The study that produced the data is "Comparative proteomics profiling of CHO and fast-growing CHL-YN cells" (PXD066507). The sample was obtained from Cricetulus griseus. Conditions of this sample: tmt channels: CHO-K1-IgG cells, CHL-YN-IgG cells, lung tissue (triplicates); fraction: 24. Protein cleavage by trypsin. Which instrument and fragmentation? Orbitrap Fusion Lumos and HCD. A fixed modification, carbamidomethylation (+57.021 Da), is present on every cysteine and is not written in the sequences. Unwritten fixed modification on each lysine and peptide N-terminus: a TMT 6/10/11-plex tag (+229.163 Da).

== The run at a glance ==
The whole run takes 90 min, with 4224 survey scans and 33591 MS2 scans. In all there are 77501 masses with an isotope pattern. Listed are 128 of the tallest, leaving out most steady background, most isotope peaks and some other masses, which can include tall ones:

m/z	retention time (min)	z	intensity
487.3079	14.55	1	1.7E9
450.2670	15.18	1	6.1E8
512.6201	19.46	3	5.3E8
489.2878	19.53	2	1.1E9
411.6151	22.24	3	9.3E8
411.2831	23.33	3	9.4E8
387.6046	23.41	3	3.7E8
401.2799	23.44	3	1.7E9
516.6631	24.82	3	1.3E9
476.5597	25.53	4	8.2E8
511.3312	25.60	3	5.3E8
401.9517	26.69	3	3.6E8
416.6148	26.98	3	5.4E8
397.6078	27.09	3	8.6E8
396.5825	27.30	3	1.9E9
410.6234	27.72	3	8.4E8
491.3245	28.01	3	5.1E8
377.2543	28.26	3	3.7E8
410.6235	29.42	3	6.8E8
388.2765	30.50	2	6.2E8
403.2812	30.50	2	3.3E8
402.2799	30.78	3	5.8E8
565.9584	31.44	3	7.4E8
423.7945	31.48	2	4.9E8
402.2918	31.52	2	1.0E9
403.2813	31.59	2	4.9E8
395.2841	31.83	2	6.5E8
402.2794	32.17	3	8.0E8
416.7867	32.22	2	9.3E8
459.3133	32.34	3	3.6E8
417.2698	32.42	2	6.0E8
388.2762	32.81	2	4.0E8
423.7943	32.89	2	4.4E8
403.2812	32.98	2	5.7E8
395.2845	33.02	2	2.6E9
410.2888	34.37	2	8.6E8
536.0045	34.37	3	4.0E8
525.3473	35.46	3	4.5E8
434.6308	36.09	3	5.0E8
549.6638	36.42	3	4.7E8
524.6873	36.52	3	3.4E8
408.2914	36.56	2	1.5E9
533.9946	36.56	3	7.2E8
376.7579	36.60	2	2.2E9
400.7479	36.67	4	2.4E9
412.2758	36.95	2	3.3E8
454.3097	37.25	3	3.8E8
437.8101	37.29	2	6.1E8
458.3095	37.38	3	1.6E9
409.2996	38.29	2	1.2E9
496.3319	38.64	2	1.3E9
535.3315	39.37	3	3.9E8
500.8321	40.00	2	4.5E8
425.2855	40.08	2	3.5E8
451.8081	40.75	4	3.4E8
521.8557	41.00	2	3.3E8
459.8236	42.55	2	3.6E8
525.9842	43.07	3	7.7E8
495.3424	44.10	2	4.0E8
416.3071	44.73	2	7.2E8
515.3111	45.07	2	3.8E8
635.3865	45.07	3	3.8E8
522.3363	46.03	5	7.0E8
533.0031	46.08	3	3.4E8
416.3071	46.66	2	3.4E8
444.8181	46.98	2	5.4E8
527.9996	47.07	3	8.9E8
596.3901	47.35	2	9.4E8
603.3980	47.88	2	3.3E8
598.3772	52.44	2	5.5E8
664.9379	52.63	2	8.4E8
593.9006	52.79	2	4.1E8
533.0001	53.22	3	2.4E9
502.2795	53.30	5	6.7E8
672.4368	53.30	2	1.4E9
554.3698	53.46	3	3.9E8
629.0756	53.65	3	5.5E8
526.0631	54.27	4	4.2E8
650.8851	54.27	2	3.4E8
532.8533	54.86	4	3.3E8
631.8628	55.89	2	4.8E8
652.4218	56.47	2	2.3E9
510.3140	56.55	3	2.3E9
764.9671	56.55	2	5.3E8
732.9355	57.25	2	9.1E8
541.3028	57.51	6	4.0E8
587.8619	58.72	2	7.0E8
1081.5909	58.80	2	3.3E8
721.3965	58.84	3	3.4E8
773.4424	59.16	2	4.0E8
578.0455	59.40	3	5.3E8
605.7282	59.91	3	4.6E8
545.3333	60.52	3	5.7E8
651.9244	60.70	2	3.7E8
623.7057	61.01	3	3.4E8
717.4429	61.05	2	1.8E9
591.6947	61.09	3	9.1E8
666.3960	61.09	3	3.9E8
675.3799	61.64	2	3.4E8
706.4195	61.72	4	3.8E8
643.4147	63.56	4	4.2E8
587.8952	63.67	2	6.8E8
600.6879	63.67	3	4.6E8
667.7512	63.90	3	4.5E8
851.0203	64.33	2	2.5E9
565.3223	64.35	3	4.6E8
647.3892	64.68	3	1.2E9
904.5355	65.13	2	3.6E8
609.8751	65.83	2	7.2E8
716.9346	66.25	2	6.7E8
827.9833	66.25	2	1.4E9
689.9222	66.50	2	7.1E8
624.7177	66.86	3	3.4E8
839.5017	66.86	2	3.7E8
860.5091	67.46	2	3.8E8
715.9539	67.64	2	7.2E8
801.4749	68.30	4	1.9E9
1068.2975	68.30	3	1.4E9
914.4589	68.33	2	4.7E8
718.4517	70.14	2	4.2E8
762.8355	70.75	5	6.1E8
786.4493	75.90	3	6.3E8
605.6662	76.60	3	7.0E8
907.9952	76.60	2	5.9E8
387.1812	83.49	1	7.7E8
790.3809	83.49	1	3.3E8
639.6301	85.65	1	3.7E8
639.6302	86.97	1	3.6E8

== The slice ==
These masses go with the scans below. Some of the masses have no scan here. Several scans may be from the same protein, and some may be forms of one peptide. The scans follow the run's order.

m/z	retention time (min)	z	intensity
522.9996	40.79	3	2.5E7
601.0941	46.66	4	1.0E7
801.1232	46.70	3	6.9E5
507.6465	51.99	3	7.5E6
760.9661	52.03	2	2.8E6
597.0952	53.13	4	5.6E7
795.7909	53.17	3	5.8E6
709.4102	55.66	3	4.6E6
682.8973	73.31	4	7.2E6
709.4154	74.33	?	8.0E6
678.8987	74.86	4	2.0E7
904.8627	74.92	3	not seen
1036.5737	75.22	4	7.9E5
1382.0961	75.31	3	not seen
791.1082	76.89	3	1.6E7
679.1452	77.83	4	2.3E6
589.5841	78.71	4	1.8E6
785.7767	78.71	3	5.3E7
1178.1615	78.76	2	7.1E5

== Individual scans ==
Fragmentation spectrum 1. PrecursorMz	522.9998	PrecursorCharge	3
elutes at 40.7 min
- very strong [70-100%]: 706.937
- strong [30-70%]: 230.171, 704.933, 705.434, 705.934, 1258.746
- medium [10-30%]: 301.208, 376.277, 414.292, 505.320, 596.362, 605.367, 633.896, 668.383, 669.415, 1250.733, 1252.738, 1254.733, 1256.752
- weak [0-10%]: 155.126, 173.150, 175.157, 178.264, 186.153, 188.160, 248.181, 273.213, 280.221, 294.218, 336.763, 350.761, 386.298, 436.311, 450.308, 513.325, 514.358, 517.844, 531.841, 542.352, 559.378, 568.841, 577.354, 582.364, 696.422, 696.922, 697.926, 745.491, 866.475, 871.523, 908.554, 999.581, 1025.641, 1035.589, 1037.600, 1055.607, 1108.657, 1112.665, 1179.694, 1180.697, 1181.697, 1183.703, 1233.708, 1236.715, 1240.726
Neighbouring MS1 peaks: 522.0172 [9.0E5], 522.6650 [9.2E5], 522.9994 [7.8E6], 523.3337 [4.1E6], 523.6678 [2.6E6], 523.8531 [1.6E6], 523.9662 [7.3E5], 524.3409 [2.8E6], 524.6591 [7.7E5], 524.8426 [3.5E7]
Peak identities: 376.277 (y1), 505.320 (y2), 668.383 (y3), 1025.641 (y4), 513.325 (y4(2+)), 577.354 (y5(2+)), 633.896 (y6(2+)), 301.208 (b1), 414.292 (b2), 542.352 (b3), 450.308 (b4(2+)), 531.841 (b5(2+)), 596.362 (b6(2+)), 568.841 (y5-17(2+)), 273.213 (a1), 386.298 (a2), 514.358 (a3), 230.171 (whole tag)
Best candidate: ALQKYEK [high, 99%]
From: T-complex protein 1 subunit epsilon (Cct5, G3H7K5)

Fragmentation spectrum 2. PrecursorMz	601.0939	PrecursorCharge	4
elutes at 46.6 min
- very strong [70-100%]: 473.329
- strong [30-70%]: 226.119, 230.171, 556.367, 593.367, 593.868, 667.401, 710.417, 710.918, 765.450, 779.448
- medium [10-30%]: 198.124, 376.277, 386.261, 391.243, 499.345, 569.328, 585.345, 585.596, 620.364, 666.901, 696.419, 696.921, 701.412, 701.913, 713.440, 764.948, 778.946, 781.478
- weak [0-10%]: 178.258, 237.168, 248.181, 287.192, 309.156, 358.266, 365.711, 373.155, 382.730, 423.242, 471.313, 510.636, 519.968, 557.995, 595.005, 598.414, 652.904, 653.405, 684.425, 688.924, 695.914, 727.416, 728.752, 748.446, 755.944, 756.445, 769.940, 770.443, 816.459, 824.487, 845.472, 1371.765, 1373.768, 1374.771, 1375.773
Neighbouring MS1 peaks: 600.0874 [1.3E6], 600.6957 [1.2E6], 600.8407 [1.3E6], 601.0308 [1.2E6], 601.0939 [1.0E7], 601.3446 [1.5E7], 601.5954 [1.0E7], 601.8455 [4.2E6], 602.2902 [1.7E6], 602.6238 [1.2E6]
Peak identities: 376.277 (y1), 473.329 (y2), 237.168 (y2(2+)), 620.364 (y3), 845.472 (y5), 423.242 (y5(2+)), 287.192 (b1), 386.261 (b2), 499.345 (b3), 598.414 (b4), 713.440 (b5), 593.367 (b7(2+)), 666.901 (b8(2+)), 710.417 (b9(2+)), 778.946 (b10(2+)), 556.367 (y3-64), 684.425 (y4-64), 781.478 (y5-64), 391.243 (y5-64(2+)), 701.412 (b9-18(2+)), 769.940 (b10-18(2+)), 358.266 (a2), 373.155 (int. PQM[Oxidation]), 230.171 (whole tag), 593.868 (b7(2+)+i), 701.913 (b9-18(2+)+i), 710.918 (b9(2+)+i), 770.443 (b10-18(2+)+i)
Best candidate: GVIVDKDFSHPQM[Oxidation]PK [high, 99%]
From: T-complex protein 1 subunit epsilon (Cct5, G3H7K5)

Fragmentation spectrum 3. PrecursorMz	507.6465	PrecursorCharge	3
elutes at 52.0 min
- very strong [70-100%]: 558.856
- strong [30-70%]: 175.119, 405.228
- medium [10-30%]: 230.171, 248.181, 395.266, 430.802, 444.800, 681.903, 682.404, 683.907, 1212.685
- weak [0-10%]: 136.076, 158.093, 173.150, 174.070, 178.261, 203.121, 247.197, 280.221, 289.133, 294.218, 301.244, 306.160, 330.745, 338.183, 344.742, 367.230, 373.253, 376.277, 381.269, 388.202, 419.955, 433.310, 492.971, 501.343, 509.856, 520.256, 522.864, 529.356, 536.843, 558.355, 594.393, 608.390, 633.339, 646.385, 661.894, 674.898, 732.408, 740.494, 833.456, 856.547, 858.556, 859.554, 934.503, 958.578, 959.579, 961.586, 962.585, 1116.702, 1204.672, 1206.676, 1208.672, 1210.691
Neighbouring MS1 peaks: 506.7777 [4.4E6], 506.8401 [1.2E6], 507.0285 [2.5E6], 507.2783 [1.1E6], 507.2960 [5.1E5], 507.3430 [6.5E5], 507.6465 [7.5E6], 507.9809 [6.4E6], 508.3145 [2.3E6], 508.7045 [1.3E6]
Peak identities: 175.119 (y1), 306.160 (y2), 405.228 (y3), 520.256 (y4), 633.339 (y5), 732.408 (y6), 833.456 (y7), 934.503 (y8), 294.218 (b1(2+)), 344.742 (b2(2+)), 395.266 (b3(2+)), 444.800 (b4(2+)), 501.343 (b5(2+)), 1116.702 (b6), 558.856 (b6(2+)), 608.390 (b7(2+)), 158.093 (y1-17), 289.133 (y2-17), 388.202 (y3-17), 230.171 (whole tag)
Best candidate: KTTVLDVMR [high, 99%]
From: Tubulin gamma chain (Tubg1, G3HLY0)

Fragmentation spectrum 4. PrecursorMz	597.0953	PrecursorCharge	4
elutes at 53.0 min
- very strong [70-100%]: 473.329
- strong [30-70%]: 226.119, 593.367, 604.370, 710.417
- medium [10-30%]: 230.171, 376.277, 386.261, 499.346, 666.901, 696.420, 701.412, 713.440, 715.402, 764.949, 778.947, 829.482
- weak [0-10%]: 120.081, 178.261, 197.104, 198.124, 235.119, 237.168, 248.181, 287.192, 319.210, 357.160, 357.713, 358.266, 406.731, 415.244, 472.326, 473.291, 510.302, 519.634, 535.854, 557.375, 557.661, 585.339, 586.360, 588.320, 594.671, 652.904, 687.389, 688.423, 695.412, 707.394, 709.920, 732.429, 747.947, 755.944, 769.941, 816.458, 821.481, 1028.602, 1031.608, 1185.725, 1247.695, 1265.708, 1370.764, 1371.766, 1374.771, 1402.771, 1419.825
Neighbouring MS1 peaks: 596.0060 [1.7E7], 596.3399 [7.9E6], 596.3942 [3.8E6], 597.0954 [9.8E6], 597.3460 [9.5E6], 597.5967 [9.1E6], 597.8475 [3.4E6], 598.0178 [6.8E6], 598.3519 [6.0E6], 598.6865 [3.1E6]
Compared with scan 2, this peptide measures about 15.99 Da lighter. The peaks in common include that scan's b5, b7(2+), b8(2+), b9(2+), b10(2+), y1, y2 and y2(2+). Shifted by that mass, divided by the ion's charge: that scan's y3 to 604.370, y5 to 829.482, y5(2+) to 415.244.
Peak identities: 376.277 (y1), 473.329 (y2), 237.168 (y2(2+)), 604.370 (y3), 732.429 (y4), 829.482 (y5), 415.244 (y5(2+)), 287.192 (b1), 386.261 (b2), 499.346 (b3), 713.440 (b5), 535.854 (b6(2+)), 1185.725 (b7), 593.367 (b7(2+)), 666.901 (b8(2+)), 1419.825 (b9), 710.417 (b9(2+)), 778.947 (b10(2+)), 519.634 (b10(3+)), 594.671 (b12(3+)), 586.360 (y3-18), 715.402 (y4-17), 406.731 (y5-17(2+)), 701.412 (b9-18(2+)), 769.941 (b10-18(2+)), 358.266 (a2), 198.124 (int. PQ-28), 226.119 (int. PQ), 235.119 (int. HP), 357.160 (int. PQM), 473.291 (int. DK), 588.320 (int. DKD), 687.389 (int. VDKD), 707.394 (int. KDFS), 120.081 (F immonium), 230.171 (whole tag)
Best candidate: GVIVDKDFSHPQMPK [high, 99%]
From: T-complex protein 1 subunit epsilon (Cct5, G3H7K5)

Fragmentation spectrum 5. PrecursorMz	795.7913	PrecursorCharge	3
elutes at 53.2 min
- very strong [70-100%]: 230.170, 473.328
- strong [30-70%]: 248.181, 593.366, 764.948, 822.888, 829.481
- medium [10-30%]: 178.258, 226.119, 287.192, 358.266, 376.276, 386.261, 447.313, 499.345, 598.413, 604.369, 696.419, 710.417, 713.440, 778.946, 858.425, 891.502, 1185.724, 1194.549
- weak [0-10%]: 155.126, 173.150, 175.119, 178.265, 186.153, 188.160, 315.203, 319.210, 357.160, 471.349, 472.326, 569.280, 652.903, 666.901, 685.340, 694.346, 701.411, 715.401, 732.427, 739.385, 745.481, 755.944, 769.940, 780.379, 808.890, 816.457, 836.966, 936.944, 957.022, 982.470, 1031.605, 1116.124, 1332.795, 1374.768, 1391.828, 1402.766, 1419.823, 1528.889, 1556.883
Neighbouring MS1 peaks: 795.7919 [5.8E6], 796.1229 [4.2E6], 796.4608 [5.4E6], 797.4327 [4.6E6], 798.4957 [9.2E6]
The same neutral mass as scan 4, at another charge and at about the same time. The peaks in common include scan 4's b9, b9(2+), b10(2+), y1, y2, y3, y4 and y5.
Peak identities: 376.276 (y1), 473.328 (y2), 604.369 (y3), 732.427 (y4), 829.481 (y5), 836.966 (y10(2+)), 287.192 (b1), 386.261 (b2), 499.345 (b3), 598.413 (b4), 713.440 (b5), 1185.724 (b7), 593.366 (b7(2+)), 1332.795 (b8), 666.901 (b8(2+)), 1419.823 (b9), 710.417 (b9(2+)), 1556.883 (b10), 778.946 (b10(2+)), 891.502 (b12(2+)), 957.022 (b13(2+)), 715.401 (y4-17), 701.411 (b9-18(2+)), 769.940 (b10-18(2+)), 358.266 (a2), 471.349 (a3), 1391.828 (a9), 1528.889 (a10), 226.119 (int. PQ), 357.160 (int. PQM), 230.170 (whole tag)
Best candidate: GVIVDKDFSHPQMPK [high, 99%]
From: T-complex protein 1 subunit epsilon (Cct5, G3H7K5)

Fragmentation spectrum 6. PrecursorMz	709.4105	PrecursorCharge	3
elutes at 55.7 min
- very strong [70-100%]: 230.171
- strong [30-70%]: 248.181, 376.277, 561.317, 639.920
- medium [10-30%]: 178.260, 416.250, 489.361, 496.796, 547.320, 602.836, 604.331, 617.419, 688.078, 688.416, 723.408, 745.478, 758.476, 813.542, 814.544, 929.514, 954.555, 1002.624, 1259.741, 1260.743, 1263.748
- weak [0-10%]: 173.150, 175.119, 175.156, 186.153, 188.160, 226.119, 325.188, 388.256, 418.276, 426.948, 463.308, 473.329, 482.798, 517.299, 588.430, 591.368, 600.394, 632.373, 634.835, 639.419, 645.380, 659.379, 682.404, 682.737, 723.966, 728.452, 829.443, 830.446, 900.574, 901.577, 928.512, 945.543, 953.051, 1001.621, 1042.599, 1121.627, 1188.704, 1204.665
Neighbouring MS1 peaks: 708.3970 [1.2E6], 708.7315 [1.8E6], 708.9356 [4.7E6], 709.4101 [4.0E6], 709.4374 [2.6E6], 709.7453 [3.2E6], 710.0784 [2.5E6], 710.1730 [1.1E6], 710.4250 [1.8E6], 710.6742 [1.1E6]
Peak identities: 376.277 (y1), 489.361 (y2), 617.419 (y3), 745.478 (y4), 496.796 (b4(2+)), 1121.627 (b5), 561.317 (b5(2+)), 634.835 (b6(2+)), 600.394 (y3-17), 728.452 (y4-17), 1204.665 (b6-64), 688.078 (prec-64(3+)), 230.171 (whole tag), 688.416 (prec-64(3+)+i)
Best candidate: EKFEEM[Oxidation]IQQIK [high, 99%]
From: T-complex protein 1 subunit epsilon (Cct5, G3H7K5)
Likely interfering peptide: WTSPQVIK, 2+, precursor 708.94. Ions: 517.299 (b2), 588.430 (y3), 604.331 (b3), 813.542 (y5), 829.443 (b5), 900.574 (y6), 928.512 (b6), 1001.621 (y7)

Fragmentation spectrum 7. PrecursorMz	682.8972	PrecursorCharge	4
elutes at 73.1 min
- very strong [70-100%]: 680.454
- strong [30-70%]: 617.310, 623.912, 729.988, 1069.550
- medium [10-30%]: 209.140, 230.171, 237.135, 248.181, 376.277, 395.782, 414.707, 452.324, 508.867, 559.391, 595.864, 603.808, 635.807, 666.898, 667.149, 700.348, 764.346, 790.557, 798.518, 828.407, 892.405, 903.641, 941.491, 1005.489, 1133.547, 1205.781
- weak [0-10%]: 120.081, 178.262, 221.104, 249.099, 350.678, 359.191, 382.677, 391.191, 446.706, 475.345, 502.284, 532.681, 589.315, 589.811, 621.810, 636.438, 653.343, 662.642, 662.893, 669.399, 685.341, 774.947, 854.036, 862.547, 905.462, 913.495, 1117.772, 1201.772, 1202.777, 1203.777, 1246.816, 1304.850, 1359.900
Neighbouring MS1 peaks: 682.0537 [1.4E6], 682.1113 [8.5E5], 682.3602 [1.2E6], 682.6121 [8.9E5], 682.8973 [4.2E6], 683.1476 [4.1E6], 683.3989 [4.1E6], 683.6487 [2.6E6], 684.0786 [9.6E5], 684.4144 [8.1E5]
Peak identities: 376.277 (y1), 790.557 (y3), 395.782 (y3(2+)), 903.641 (y4), 452.324 (y4(2+)), 508.867 (y5(2+)), 1117.772 (y6), 559.391 (y6(2+)), 1246.816 (y7), 623.912 (y7(2+)), 1359.900 (y8), 680.454 (y8(2+)), 729.988 (y9(2+)), 798.518 (y10(2+)), 532.681 (y10(3+)), 862.547 (y11(2+)), 502.284 (b3), 617.310 (b4), 764.346 (b5), 892.405 (b6), 1005.489 (b7), 1133.547 (b8), 635.807 (b9(2+)), 685.341 (b10(2+)), 854.036 (y11-17(2+)), 700.348 (b5-64), 828.407 (b6-64), 941.491 (b7-64), 1069.550 (b8-64), 589.315 (a4), 666.898 (prec-64(4+)), 209.140 (int. HV-28), 237.135 (int. HV), 230.171 (whole tag), 667.149 (prec-64(4+)+i)
Best candidate: GTNDM[Oxidation]QLQHVIETLIGKK [high, 99%]
From: T-complex protein 1 subunit epsilon (Cct5, G3H7K5)

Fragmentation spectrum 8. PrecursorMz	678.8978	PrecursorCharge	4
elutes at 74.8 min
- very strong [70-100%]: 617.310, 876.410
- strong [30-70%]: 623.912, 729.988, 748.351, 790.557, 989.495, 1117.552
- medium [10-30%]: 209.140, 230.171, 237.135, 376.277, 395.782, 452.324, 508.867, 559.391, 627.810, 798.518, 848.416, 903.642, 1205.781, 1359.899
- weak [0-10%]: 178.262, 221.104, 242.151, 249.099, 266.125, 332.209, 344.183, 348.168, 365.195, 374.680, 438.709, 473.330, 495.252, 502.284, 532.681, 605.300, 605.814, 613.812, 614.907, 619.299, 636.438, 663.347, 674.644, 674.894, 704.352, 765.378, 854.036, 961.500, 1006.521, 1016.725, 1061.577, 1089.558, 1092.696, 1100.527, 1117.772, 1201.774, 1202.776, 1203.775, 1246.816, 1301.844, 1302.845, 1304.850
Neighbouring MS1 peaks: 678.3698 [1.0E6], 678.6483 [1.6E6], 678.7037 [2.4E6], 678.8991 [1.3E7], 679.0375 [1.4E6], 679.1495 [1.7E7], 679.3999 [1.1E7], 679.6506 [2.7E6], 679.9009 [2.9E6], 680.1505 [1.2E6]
Against scan 7, this peptide measures about 16.00 Da lighter. The peaks in common include that scan's y6, y6(2+), y7, y7(2+), y8, y9(2+), y10(2+) and y10(3+). Shifted by that mass, divided by the ion's charge: that scan's b5 to 748.351, b6 to 876.410, b7 to 989.495, b8 to 1117.552, b9(2+) to 627.810.
Peak identities: 376.277 (y1), 790.557 (y3), 395.782 (y3(2+)), 903.642 (y4), 452.324 (y4(2+)), 1016.725 (y5), 508.867 (y5(2+)), 1117.772 (y6), 559.391 (y6(2+)), 1246.816 (y7), 623.912 (y7(2+)), 1359.899 (y8), 729.988 (y9(2+)), 798.518 (y10(2+)), 532.681 (y10(3+)), 502.284 (b3), 617.310 (b4), 748.351 (b5), 876.410 (b6), 989.495 (b7), 1117.552 (b8), 627.810 (b9(2+)), 614.907 (y7-18(2+)), 854.036 (y11-17(2+)), 1100.527 (b8-17), 619.299 (b9-17(2+)), 848.416 (a6), 961.500 (a7), 1089.558 (a8), 674.644 (prec-17(4+)), 209.140 (int. HV-28), 237.135 (int. HV), 242.151 (int. QL), 266.125 (int. QH), 344.183 (int. IET), 365.195 (int. QHV), 230.171 (whole tag), 674.894 (prec-17(4+)+i)
Best candidate: GTNDMQLQHVIETLIGKK [high, 99%]
From: T-complex protein 1 subunit epsilon (Cct5, G3H7K5)

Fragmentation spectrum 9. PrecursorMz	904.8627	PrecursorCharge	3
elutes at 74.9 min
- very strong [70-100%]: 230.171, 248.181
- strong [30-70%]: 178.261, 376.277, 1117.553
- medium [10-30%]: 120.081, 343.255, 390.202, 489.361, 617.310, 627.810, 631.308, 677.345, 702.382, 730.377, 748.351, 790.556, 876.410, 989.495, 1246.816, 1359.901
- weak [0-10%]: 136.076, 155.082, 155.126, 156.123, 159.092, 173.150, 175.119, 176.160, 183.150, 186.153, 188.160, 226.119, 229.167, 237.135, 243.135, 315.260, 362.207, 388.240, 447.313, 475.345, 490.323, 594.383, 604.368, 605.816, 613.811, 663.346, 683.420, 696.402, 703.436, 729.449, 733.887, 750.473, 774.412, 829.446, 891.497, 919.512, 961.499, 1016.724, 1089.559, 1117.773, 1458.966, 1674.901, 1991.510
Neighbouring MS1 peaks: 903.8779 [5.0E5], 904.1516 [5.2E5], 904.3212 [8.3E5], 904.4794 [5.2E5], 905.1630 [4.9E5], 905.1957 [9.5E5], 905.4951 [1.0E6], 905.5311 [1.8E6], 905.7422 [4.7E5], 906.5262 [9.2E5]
The same neutral mass as scan 8, at another charge and at about the same time. Shared peaks include that scan's b8, b9(2+), y1, y3, y5, y6, y7 and y8.
Peak identities: 376.277 (y1), 790.556 (y3), 1016.724 (y5), 1117.773 (y6), 1246.816 (y7), 1359.901 (y8), 1458.966 (y9), 388.240 (b2), 617.310 (b4), 748.351 (b5), 876.410 (b6), 989.495 (b7), 1117.553 (b8), 627.810 (b9(2+)), 677.345 (b10(2+)), 733.887 (b11(2+)), 961.499 (a7), 1089.559 (a8), 230.171 (whole tag)
Best candidate: GTNDMQLQHVIETLIGKK [high, 99%]
From: T-complex protein 1 subunit epsilon (Cct5, G3H7K5)

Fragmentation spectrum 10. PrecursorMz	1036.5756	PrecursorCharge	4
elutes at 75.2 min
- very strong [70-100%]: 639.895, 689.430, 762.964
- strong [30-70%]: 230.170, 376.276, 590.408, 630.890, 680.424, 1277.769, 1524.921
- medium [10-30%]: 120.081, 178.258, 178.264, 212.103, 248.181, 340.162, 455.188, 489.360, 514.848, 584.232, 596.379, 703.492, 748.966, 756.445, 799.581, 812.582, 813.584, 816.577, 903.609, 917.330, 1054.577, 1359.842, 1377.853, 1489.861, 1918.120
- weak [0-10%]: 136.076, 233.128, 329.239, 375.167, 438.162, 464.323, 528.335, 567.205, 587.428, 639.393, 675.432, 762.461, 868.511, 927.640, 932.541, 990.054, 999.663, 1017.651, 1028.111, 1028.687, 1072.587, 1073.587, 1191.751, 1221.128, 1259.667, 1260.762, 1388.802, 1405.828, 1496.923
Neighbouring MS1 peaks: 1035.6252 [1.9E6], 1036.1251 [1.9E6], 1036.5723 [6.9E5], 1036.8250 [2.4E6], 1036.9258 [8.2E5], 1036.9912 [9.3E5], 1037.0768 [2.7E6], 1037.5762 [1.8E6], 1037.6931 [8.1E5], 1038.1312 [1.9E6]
Peak identities: 376.276 (y1), 489.360 (y2), 590.408 (y3), 703.492 (y4), 816.577 (y5), 903.609 (y6), 1017.651 (y7), 1277.769 (y9), 639.393 (y9(2+)), 1405.828 (y10), 587.428 (b1), 799.581 (b3), 927.640 (b4), 464.323 (b4(2+)), 1028.687 (b5), 514.848 (b5(2+)), 1191.751 (b6), 596.379 (b6(2+)), 639.895 (b7(2+)), 1377.853 (b8), 689.430 (b8(2+)), 1524.921 (b9), 762.964 (b9(2+)), 868.511 (b11(2+)), 932.541 (b12(2+)), 990.054 (b13(2+)), 1054.577 (b14(2+)), 1221.128 (b17(2+)), 1388.802 (y10-17), 1260.762 (b7-18), 630.890 (b7-18(2+)), 1359.842 (b8-18), 680.424 (b8-18(2+)), 1496.923 (a9), 212.103 (int. PN), 340.162 (int. PNQ), 375.167 (int. PYN), 455.188 (int. PNQD), 584.232 (int. PNQDE), 120.081 (F immonium), 136.076 (Y immonium), 230.170 (whole tag)
Best candidate: KLVQTYSVFPNQDEMSDVVVQPYNSLLTLK [high, 99%]
From: Tubulin gamma chain (Tubg1, G3HLY0)
Likely interfering peptide: VAQLDTSQWPLLLK, 2+, precursor 1035.62. Ions: 528.335 (b3), 756.445 (b5), 812.582 (y5), 1072.587 (b8)

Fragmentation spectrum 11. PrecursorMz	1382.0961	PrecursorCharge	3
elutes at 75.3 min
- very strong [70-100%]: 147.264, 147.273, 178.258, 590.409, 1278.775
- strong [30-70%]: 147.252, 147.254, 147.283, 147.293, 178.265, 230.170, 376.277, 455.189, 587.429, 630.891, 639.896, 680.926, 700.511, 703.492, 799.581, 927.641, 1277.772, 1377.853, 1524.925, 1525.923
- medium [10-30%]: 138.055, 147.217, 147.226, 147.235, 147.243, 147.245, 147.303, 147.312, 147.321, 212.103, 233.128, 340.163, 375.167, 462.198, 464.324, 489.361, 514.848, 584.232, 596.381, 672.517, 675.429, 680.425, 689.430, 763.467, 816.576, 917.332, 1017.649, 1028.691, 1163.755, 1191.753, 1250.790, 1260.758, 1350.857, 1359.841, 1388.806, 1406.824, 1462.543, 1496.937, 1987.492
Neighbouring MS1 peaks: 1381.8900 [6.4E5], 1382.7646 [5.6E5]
Peak identities: 376.277 (y1), 489.361 (y2), 590.409 (y3), 703.492 (y4), 816.576 (y5), 1017.649 (y7), 1277.772 (y9), 587.429 (b1), 700.511 (b2), 799.581 (b3), 927.641 (b4), 464.324 (b4(2+)), 1028.691 (b5), 514.848 (b5(2+)), 1191.753 (b6), 596.381 (b6(2+)), 1278.775 (b7), 639.896 (b7(2+)), 1377.853 (b8), 689.430 (b8(2+)), 1524.925 (b9), 1388.806 (y10-17), 630.891 (b7-18(2+)), 1359.841 (b8-18), 680.425 (b8-18(2+)), 672.517 (a2), 1163.755 (a6), 1250.790 (a7), 212.103 (int. PN), 340.163 (int. PNQ), 375.167 (int. PYN), 455.189 (int. PNQD), 462.198 (int. PYNS), 584.232 (int. PNQDE), 230.170 (whole tag), 680.926 (b8-18(2+)+i), 1525.923 (b9+i)
Best candidate: KLVQTYSVFPNQDEMSDVVVQPYNSLLTLK selected as M+1 [high, 98%]
From: Tubulin gamma chain (Tubg1, G3HLY0)

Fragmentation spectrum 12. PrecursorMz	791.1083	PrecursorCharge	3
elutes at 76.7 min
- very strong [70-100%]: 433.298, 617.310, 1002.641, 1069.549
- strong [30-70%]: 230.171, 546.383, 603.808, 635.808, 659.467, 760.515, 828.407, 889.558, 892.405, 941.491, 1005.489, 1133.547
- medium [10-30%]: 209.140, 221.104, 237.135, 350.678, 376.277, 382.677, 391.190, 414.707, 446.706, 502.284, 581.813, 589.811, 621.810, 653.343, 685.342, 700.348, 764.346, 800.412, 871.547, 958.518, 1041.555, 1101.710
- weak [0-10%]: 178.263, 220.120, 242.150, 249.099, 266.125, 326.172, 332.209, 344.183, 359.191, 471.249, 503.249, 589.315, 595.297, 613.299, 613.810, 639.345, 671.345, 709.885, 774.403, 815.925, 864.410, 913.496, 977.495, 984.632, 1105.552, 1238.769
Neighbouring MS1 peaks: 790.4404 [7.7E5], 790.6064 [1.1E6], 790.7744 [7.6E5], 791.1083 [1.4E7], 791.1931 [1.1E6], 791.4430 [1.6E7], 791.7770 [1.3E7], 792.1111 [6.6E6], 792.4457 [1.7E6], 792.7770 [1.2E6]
Compared with scan 7, this peptide measures about 357.26 Da lighter. Shared peaks include that scan's b4, b5, b6, b7, b8, b9(2+), b10(2+) and y1. Shifted by that mass: scan 7's y3 to 433.298 (y2 here), y4 to 546.383 (y3 here), y6 to 760.515 (y5 here), y7 to 889.558 (y6 here), y8 to 1002.641 (y7 here).
Peak identities: 376.277 (y1), 433.298 (y2), 546.383 (y3), 659.467 (y4), 760.515 (y5), 889.558 (y6), 1002.641 (y7), 1101.710 (y8), 1238.769 (y9), 502.284 (b3), 617.310 (b4), 764.346 (b5), 892.405 (b6), 1005.489 (b7), 1133.547 (b8), 635.808 (b9(2+)), 685.342 (b10(2+)), 871.547 (y6-18), 984.632 (y7-18), 700.348 (b5-64), 828.407 (b6-64), 941.491 (b7-64), 1069.549 (b8-64), 589.315 (a4), 864.410 (a6), 977.495 (a7), 1105.552 (a8), 209.140 (int. HV-28), 237.135 (int. HV), 242.150 (int. QL), 266.125 (int. QH), 326.172 (int. IET-18), 344.183 (int. IET), 230.171 (whole tag)
Best candidate: GTNDM[Oxidation]QLQHVIETLIGK [high, 99%]
From: T-complex protein 1 subunit epsilon (Cct5, G3H7K5)

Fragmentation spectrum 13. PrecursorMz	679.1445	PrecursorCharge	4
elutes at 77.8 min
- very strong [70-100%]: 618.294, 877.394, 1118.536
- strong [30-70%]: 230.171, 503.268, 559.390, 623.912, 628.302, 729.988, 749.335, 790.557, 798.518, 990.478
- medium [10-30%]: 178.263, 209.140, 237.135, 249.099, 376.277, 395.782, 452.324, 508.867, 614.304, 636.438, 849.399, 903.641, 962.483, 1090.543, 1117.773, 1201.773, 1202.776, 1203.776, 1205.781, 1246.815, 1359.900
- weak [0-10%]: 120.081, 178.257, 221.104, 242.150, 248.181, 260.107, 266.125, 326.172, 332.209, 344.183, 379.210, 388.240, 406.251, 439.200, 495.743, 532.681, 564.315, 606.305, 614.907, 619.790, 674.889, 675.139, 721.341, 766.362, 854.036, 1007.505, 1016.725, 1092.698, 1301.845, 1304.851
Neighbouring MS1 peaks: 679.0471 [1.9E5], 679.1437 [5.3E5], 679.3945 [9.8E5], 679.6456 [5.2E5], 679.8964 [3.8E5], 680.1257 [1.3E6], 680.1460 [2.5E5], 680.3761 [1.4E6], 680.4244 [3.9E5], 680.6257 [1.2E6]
Relative to scan 9, the neutral mass is about 0.98 Da heavier. The peaks in common include that scan's b2, y1, y3, y5, y6, y7 and y8. Moved by the same mass: that scan's b4 to 618.294, b5 to 749.335, b6 to 877.394, b7 to 990.478, b8 to 1118.536.
Peak identities: 376.277 (y1), 790.557 (y3), 395.782 (y3(2+)), 903.641 (y4), 452.324 (y4(2+)), 1016.725 (y5), 508.867 (y5(2+)), 1117.773 (y6), 559.390 (y6(2+)), 1246.815 (y7), 623.912 (y7(2+)), 1359.900 (y8), 729.988 (y9(2+)), 798.518 (y10(2+)), 532.681 (y10(3+)), 388.240 (b2), 503.268 (b3), 618.294 (b4), 749.335 (b5), 877.394 (b6), 990.478 (b7), 1118.536 (b8), 628.302 (b9(2+)), 614.907 (y7-18(2+)), 854.036 (y11-17(2+)), 619.790 (b9-17(2+)), 721.341 (a5), 849.399 (a6), 962.483 (a7), 1090.543 (a8), 674.889 (prec-17(4+)), 209.140 (int. HV-28), 237.135 (int. HV), 242.150 (int. QL), 260.107 (int. MQ), 266.125 (int. QH), 326.172 (int. IET-18), 344.183 (int. IET), 379.210 (int. LQH), 230.171 (whole tag), 675.139 (prec-17(4+)+i)
Best candidate: GTN[Deamidated]DMQLQHVIETLIGKK [high, 99%]
From: T-complex protein 1 subunit epsilon (Cct5, G3H7K5)

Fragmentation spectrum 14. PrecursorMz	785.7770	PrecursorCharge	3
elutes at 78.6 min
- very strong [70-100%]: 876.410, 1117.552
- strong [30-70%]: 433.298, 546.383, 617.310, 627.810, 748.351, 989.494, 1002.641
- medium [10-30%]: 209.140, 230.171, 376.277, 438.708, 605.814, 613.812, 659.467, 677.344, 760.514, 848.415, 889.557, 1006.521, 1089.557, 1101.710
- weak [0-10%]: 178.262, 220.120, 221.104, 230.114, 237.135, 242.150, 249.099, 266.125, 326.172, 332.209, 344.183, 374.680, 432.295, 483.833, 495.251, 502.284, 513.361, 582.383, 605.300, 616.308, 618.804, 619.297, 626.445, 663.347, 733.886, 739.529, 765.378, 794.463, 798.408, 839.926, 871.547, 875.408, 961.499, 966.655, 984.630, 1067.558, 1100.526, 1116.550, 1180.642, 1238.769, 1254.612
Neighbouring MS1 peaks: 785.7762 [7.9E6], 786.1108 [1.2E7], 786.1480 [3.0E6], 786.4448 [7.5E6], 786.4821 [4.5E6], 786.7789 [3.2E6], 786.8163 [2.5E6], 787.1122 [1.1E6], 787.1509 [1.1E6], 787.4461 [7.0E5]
Compared with scan 12, the neutral mass is about 15.99 Da lighter. Shared peaks include scan 12's y2, y3, y4, y5, y6, y7, y8 and y9. Moved by the same mass, divided by the ion's charge: scan 12's b5 to 748.351, b6 to 876.410, b7 to 989.494, b8 to 1117.552, b9(2+) to 627.810.
Peak identities: 376.277 (y1), 433.298 (y2), 546.383 (y3), 659.467 (y4), 760.514 (y5), 889.557 (y6), 1002.641 (y7), 1101.710 (y8), 1238.769 (y9), 502.284 (b3), 617.310 (b4), 748.351 (b5), 876.410 (b6), 989.494 (b7), 1117.552 (b8), 1254.612 (b9), 627.810 (b9(2+)), 677.344 (b10(2+)), 733.886 (b11(2+)), 798.408 (b12(2+)), 871.547 (y6-18), 984.630 (y7-18), 1100.526 (b8-17), 618.804 (b9-18(2+)), 619.297 (b9-17(2+)), 839.926 (b13-18(2+)), 848.415 (a6), 961.499 (a7), 1089.557 (a8), 209.140 (int. HV-28), 237.135 (int. HV), 242.150 (int. QL), 266.125 (int. QH), 326.172 (int. IET-18), 344.183 (int. IET), 230.171 (whole tag)
Best candidate: GTNDMQLQHVIETLIGK [high, 99%]
From: T-complex protein 1 subunit epsilon (Cct5, G3H7K5)

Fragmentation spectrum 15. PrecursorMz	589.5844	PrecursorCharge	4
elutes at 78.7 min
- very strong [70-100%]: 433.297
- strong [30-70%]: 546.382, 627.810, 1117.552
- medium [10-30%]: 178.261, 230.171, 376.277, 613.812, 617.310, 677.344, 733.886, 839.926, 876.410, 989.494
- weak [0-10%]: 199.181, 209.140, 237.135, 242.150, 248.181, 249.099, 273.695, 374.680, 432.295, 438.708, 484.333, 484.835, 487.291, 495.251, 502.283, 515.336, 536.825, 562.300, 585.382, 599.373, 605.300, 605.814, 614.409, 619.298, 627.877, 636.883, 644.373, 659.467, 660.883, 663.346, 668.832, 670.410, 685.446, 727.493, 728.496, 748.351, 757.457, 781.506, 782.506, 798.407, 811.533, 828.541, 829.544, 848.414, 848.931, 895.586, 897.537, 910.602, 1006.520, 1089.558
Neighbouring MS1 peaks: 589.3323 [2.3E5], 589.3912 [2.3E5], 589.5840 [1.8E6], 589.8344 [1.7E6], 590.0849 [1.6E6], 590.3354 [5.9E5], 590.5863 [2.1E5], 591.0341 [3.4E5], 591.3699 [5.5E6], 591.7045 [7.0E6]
The same neutral mass as scan 14, in a different charge state and at about the same time. The peaks in common include that scan's b9(2+), b10(2+), b11(2+), b12(2+), y1, y2, y3 and y4.
Peak identities: 376.277 (y1), 433.297 (y2), 546.382 (y3), 273.695 (y3(2+)), 659.467 (y4), 502.283 (b3), 617.310 (b4), 748.351 (b5), 876.410 (b6), 989.494 (b7), 1117.552 (b8), 627.810 (b9(2+)), 677.344 (b10(2+)), 733.886 (b11(2+)), 798.407 (b12(2+)), 848.931 (b13(2+)), 619.298 (b9-17(2+)), 668.832 (b10-17(2+)), 839.926 (b13-18(2+)), 848.414 (a6), 1089.558 (a8), 209.140 (int. HV-28), 237.135 (int. HV), 242.150 (int. QL), 230.171 (whole tag)
Best candidate: GTNDMQLQHVIETLIGK [high, 99%]
From: T-complex protein 1 subunit epsilon (Cct5, G3H7K5)

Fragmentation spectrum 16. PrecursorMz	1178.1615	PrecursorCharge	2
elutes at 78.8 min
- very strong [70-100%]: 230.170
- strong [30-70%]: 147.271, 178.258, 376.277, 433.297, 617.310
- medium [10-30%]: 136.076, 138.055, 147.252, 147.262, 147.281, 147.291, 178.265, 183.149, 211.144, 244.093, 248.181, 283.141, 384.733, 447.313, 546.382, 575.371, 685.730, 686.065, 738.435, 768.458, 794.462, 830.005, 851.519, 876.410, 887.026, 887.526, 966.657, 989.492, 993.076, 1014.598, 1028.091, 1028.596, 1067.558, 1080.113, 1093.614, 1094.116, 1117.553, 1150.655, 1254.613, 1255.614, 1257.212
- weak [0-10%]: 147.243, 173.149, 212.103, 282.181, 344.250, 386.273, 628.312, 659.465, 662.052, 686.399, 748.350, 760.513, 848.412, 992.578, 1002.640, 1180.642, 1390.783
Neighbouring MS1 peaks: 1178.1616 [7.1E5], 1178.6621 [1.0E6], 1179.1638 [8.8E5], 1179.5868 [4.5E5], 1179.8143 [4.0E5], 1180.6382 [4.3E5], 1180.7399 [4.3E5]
The same neutral mass as scan 15, at another charge and at about the same time. The peaks in common include scan 15's b5, b6, b7, b8, y1, y2, y3 and y4.
Peak identities: 376.277 (y1), 433.297 (y2), 546.382 (y3), 659.465 (y4), 760.513 (y5), 1002.640 (y7), 617.310 (b4), 748.350 (b5), 876.410 (b6), 989.492 (b7), 1117.553 (b8), 1254.613 (b9), 848.412 (a6), 230.170 (whole tag), 1255.614 (b9+i)
Best candidate: GTNDMQLQHVIETLIGK [high, 99%]
From: T-complex protein 1 subunit epsilon (Cct5, G3H7K5)
Likely interfering peptide: RVPADTFTALKNPNAMLVNLEEPLASTYQDVLYQAK, 4+, precursor 1177.90. Ions: 447.313 (y2), 575.371 (y3), 738.435 (y4), 768.458 (b5), 851.519 (y5)

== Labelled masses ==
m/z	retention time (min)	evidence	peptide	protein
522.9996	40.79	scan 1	ALQKYEK	Cct5
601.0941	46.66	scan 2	GVIVDKDFSHPQM[Oxidation]PK	Cct5
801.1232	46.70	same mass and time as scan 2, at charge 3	GVIVDKDFSHPQM[Oxidation]PK	Cct5
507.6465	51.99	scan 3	KTTVLDVMR	Tubg1
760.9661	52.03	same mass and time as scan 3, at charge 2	KTTVLDVMR	Tubg1
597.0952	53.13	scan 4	GVIVDKDFSHPQMPK	Cct5
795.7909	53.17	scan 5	GVIVDKDFSHPQMPK	Cct5
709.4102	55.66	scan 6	EKFEEM[Oxidation]IQQIK	Cct5
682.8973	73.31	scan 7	GTNDM[Oxidation]QLQHVIETLIGKK	Cct5
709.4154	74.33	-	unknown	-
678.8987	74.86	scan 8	GTNDMQLQHVIETLIGKK	Cct5
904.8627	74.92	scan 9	GTNDMQLQHVIETLIGKK	Cct5
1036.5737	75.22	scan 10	KLVQTYSVFPNQDEMSDVVVQPYNSLLTLK	Tubg1
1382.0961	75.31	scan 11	KLVQTYSVFPNQDEMSDVVVQPYNSLLTLK selected as M+1	Tubg1
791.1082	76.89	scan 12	GTNDM[Oxidation]QLQHVIETLIGK	Cct5
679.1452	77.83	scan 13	GTN[Deamidated]DMQLQHVIETLIGKK	Cct5
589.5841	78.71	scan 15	GTNDMQLQHVIETLIGK	Cct5
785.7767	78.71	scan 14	GTNDMQLQHVIETLIGK	Cct5
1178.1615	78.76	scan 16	GTNDMQLQHVIETLIGK	Cct5

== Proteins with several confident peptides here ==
- Scans 1, 2, 4, 5, 6, 7, 8, 9, 12, 13, 14, 15 and 16: 5 peptides of T-complex protein 1 subunit epsilon (Cct5, G3H7K5). These scans cover residues 227-241, 276-293 and 497-514 of its 541 residues.
- Scans 3, 10 and 11: 2 peptides of Tubulin gamma chain (Tubg1, G3HLY0). These scans cover residues 164-193 and 287-295 of its 451 residues.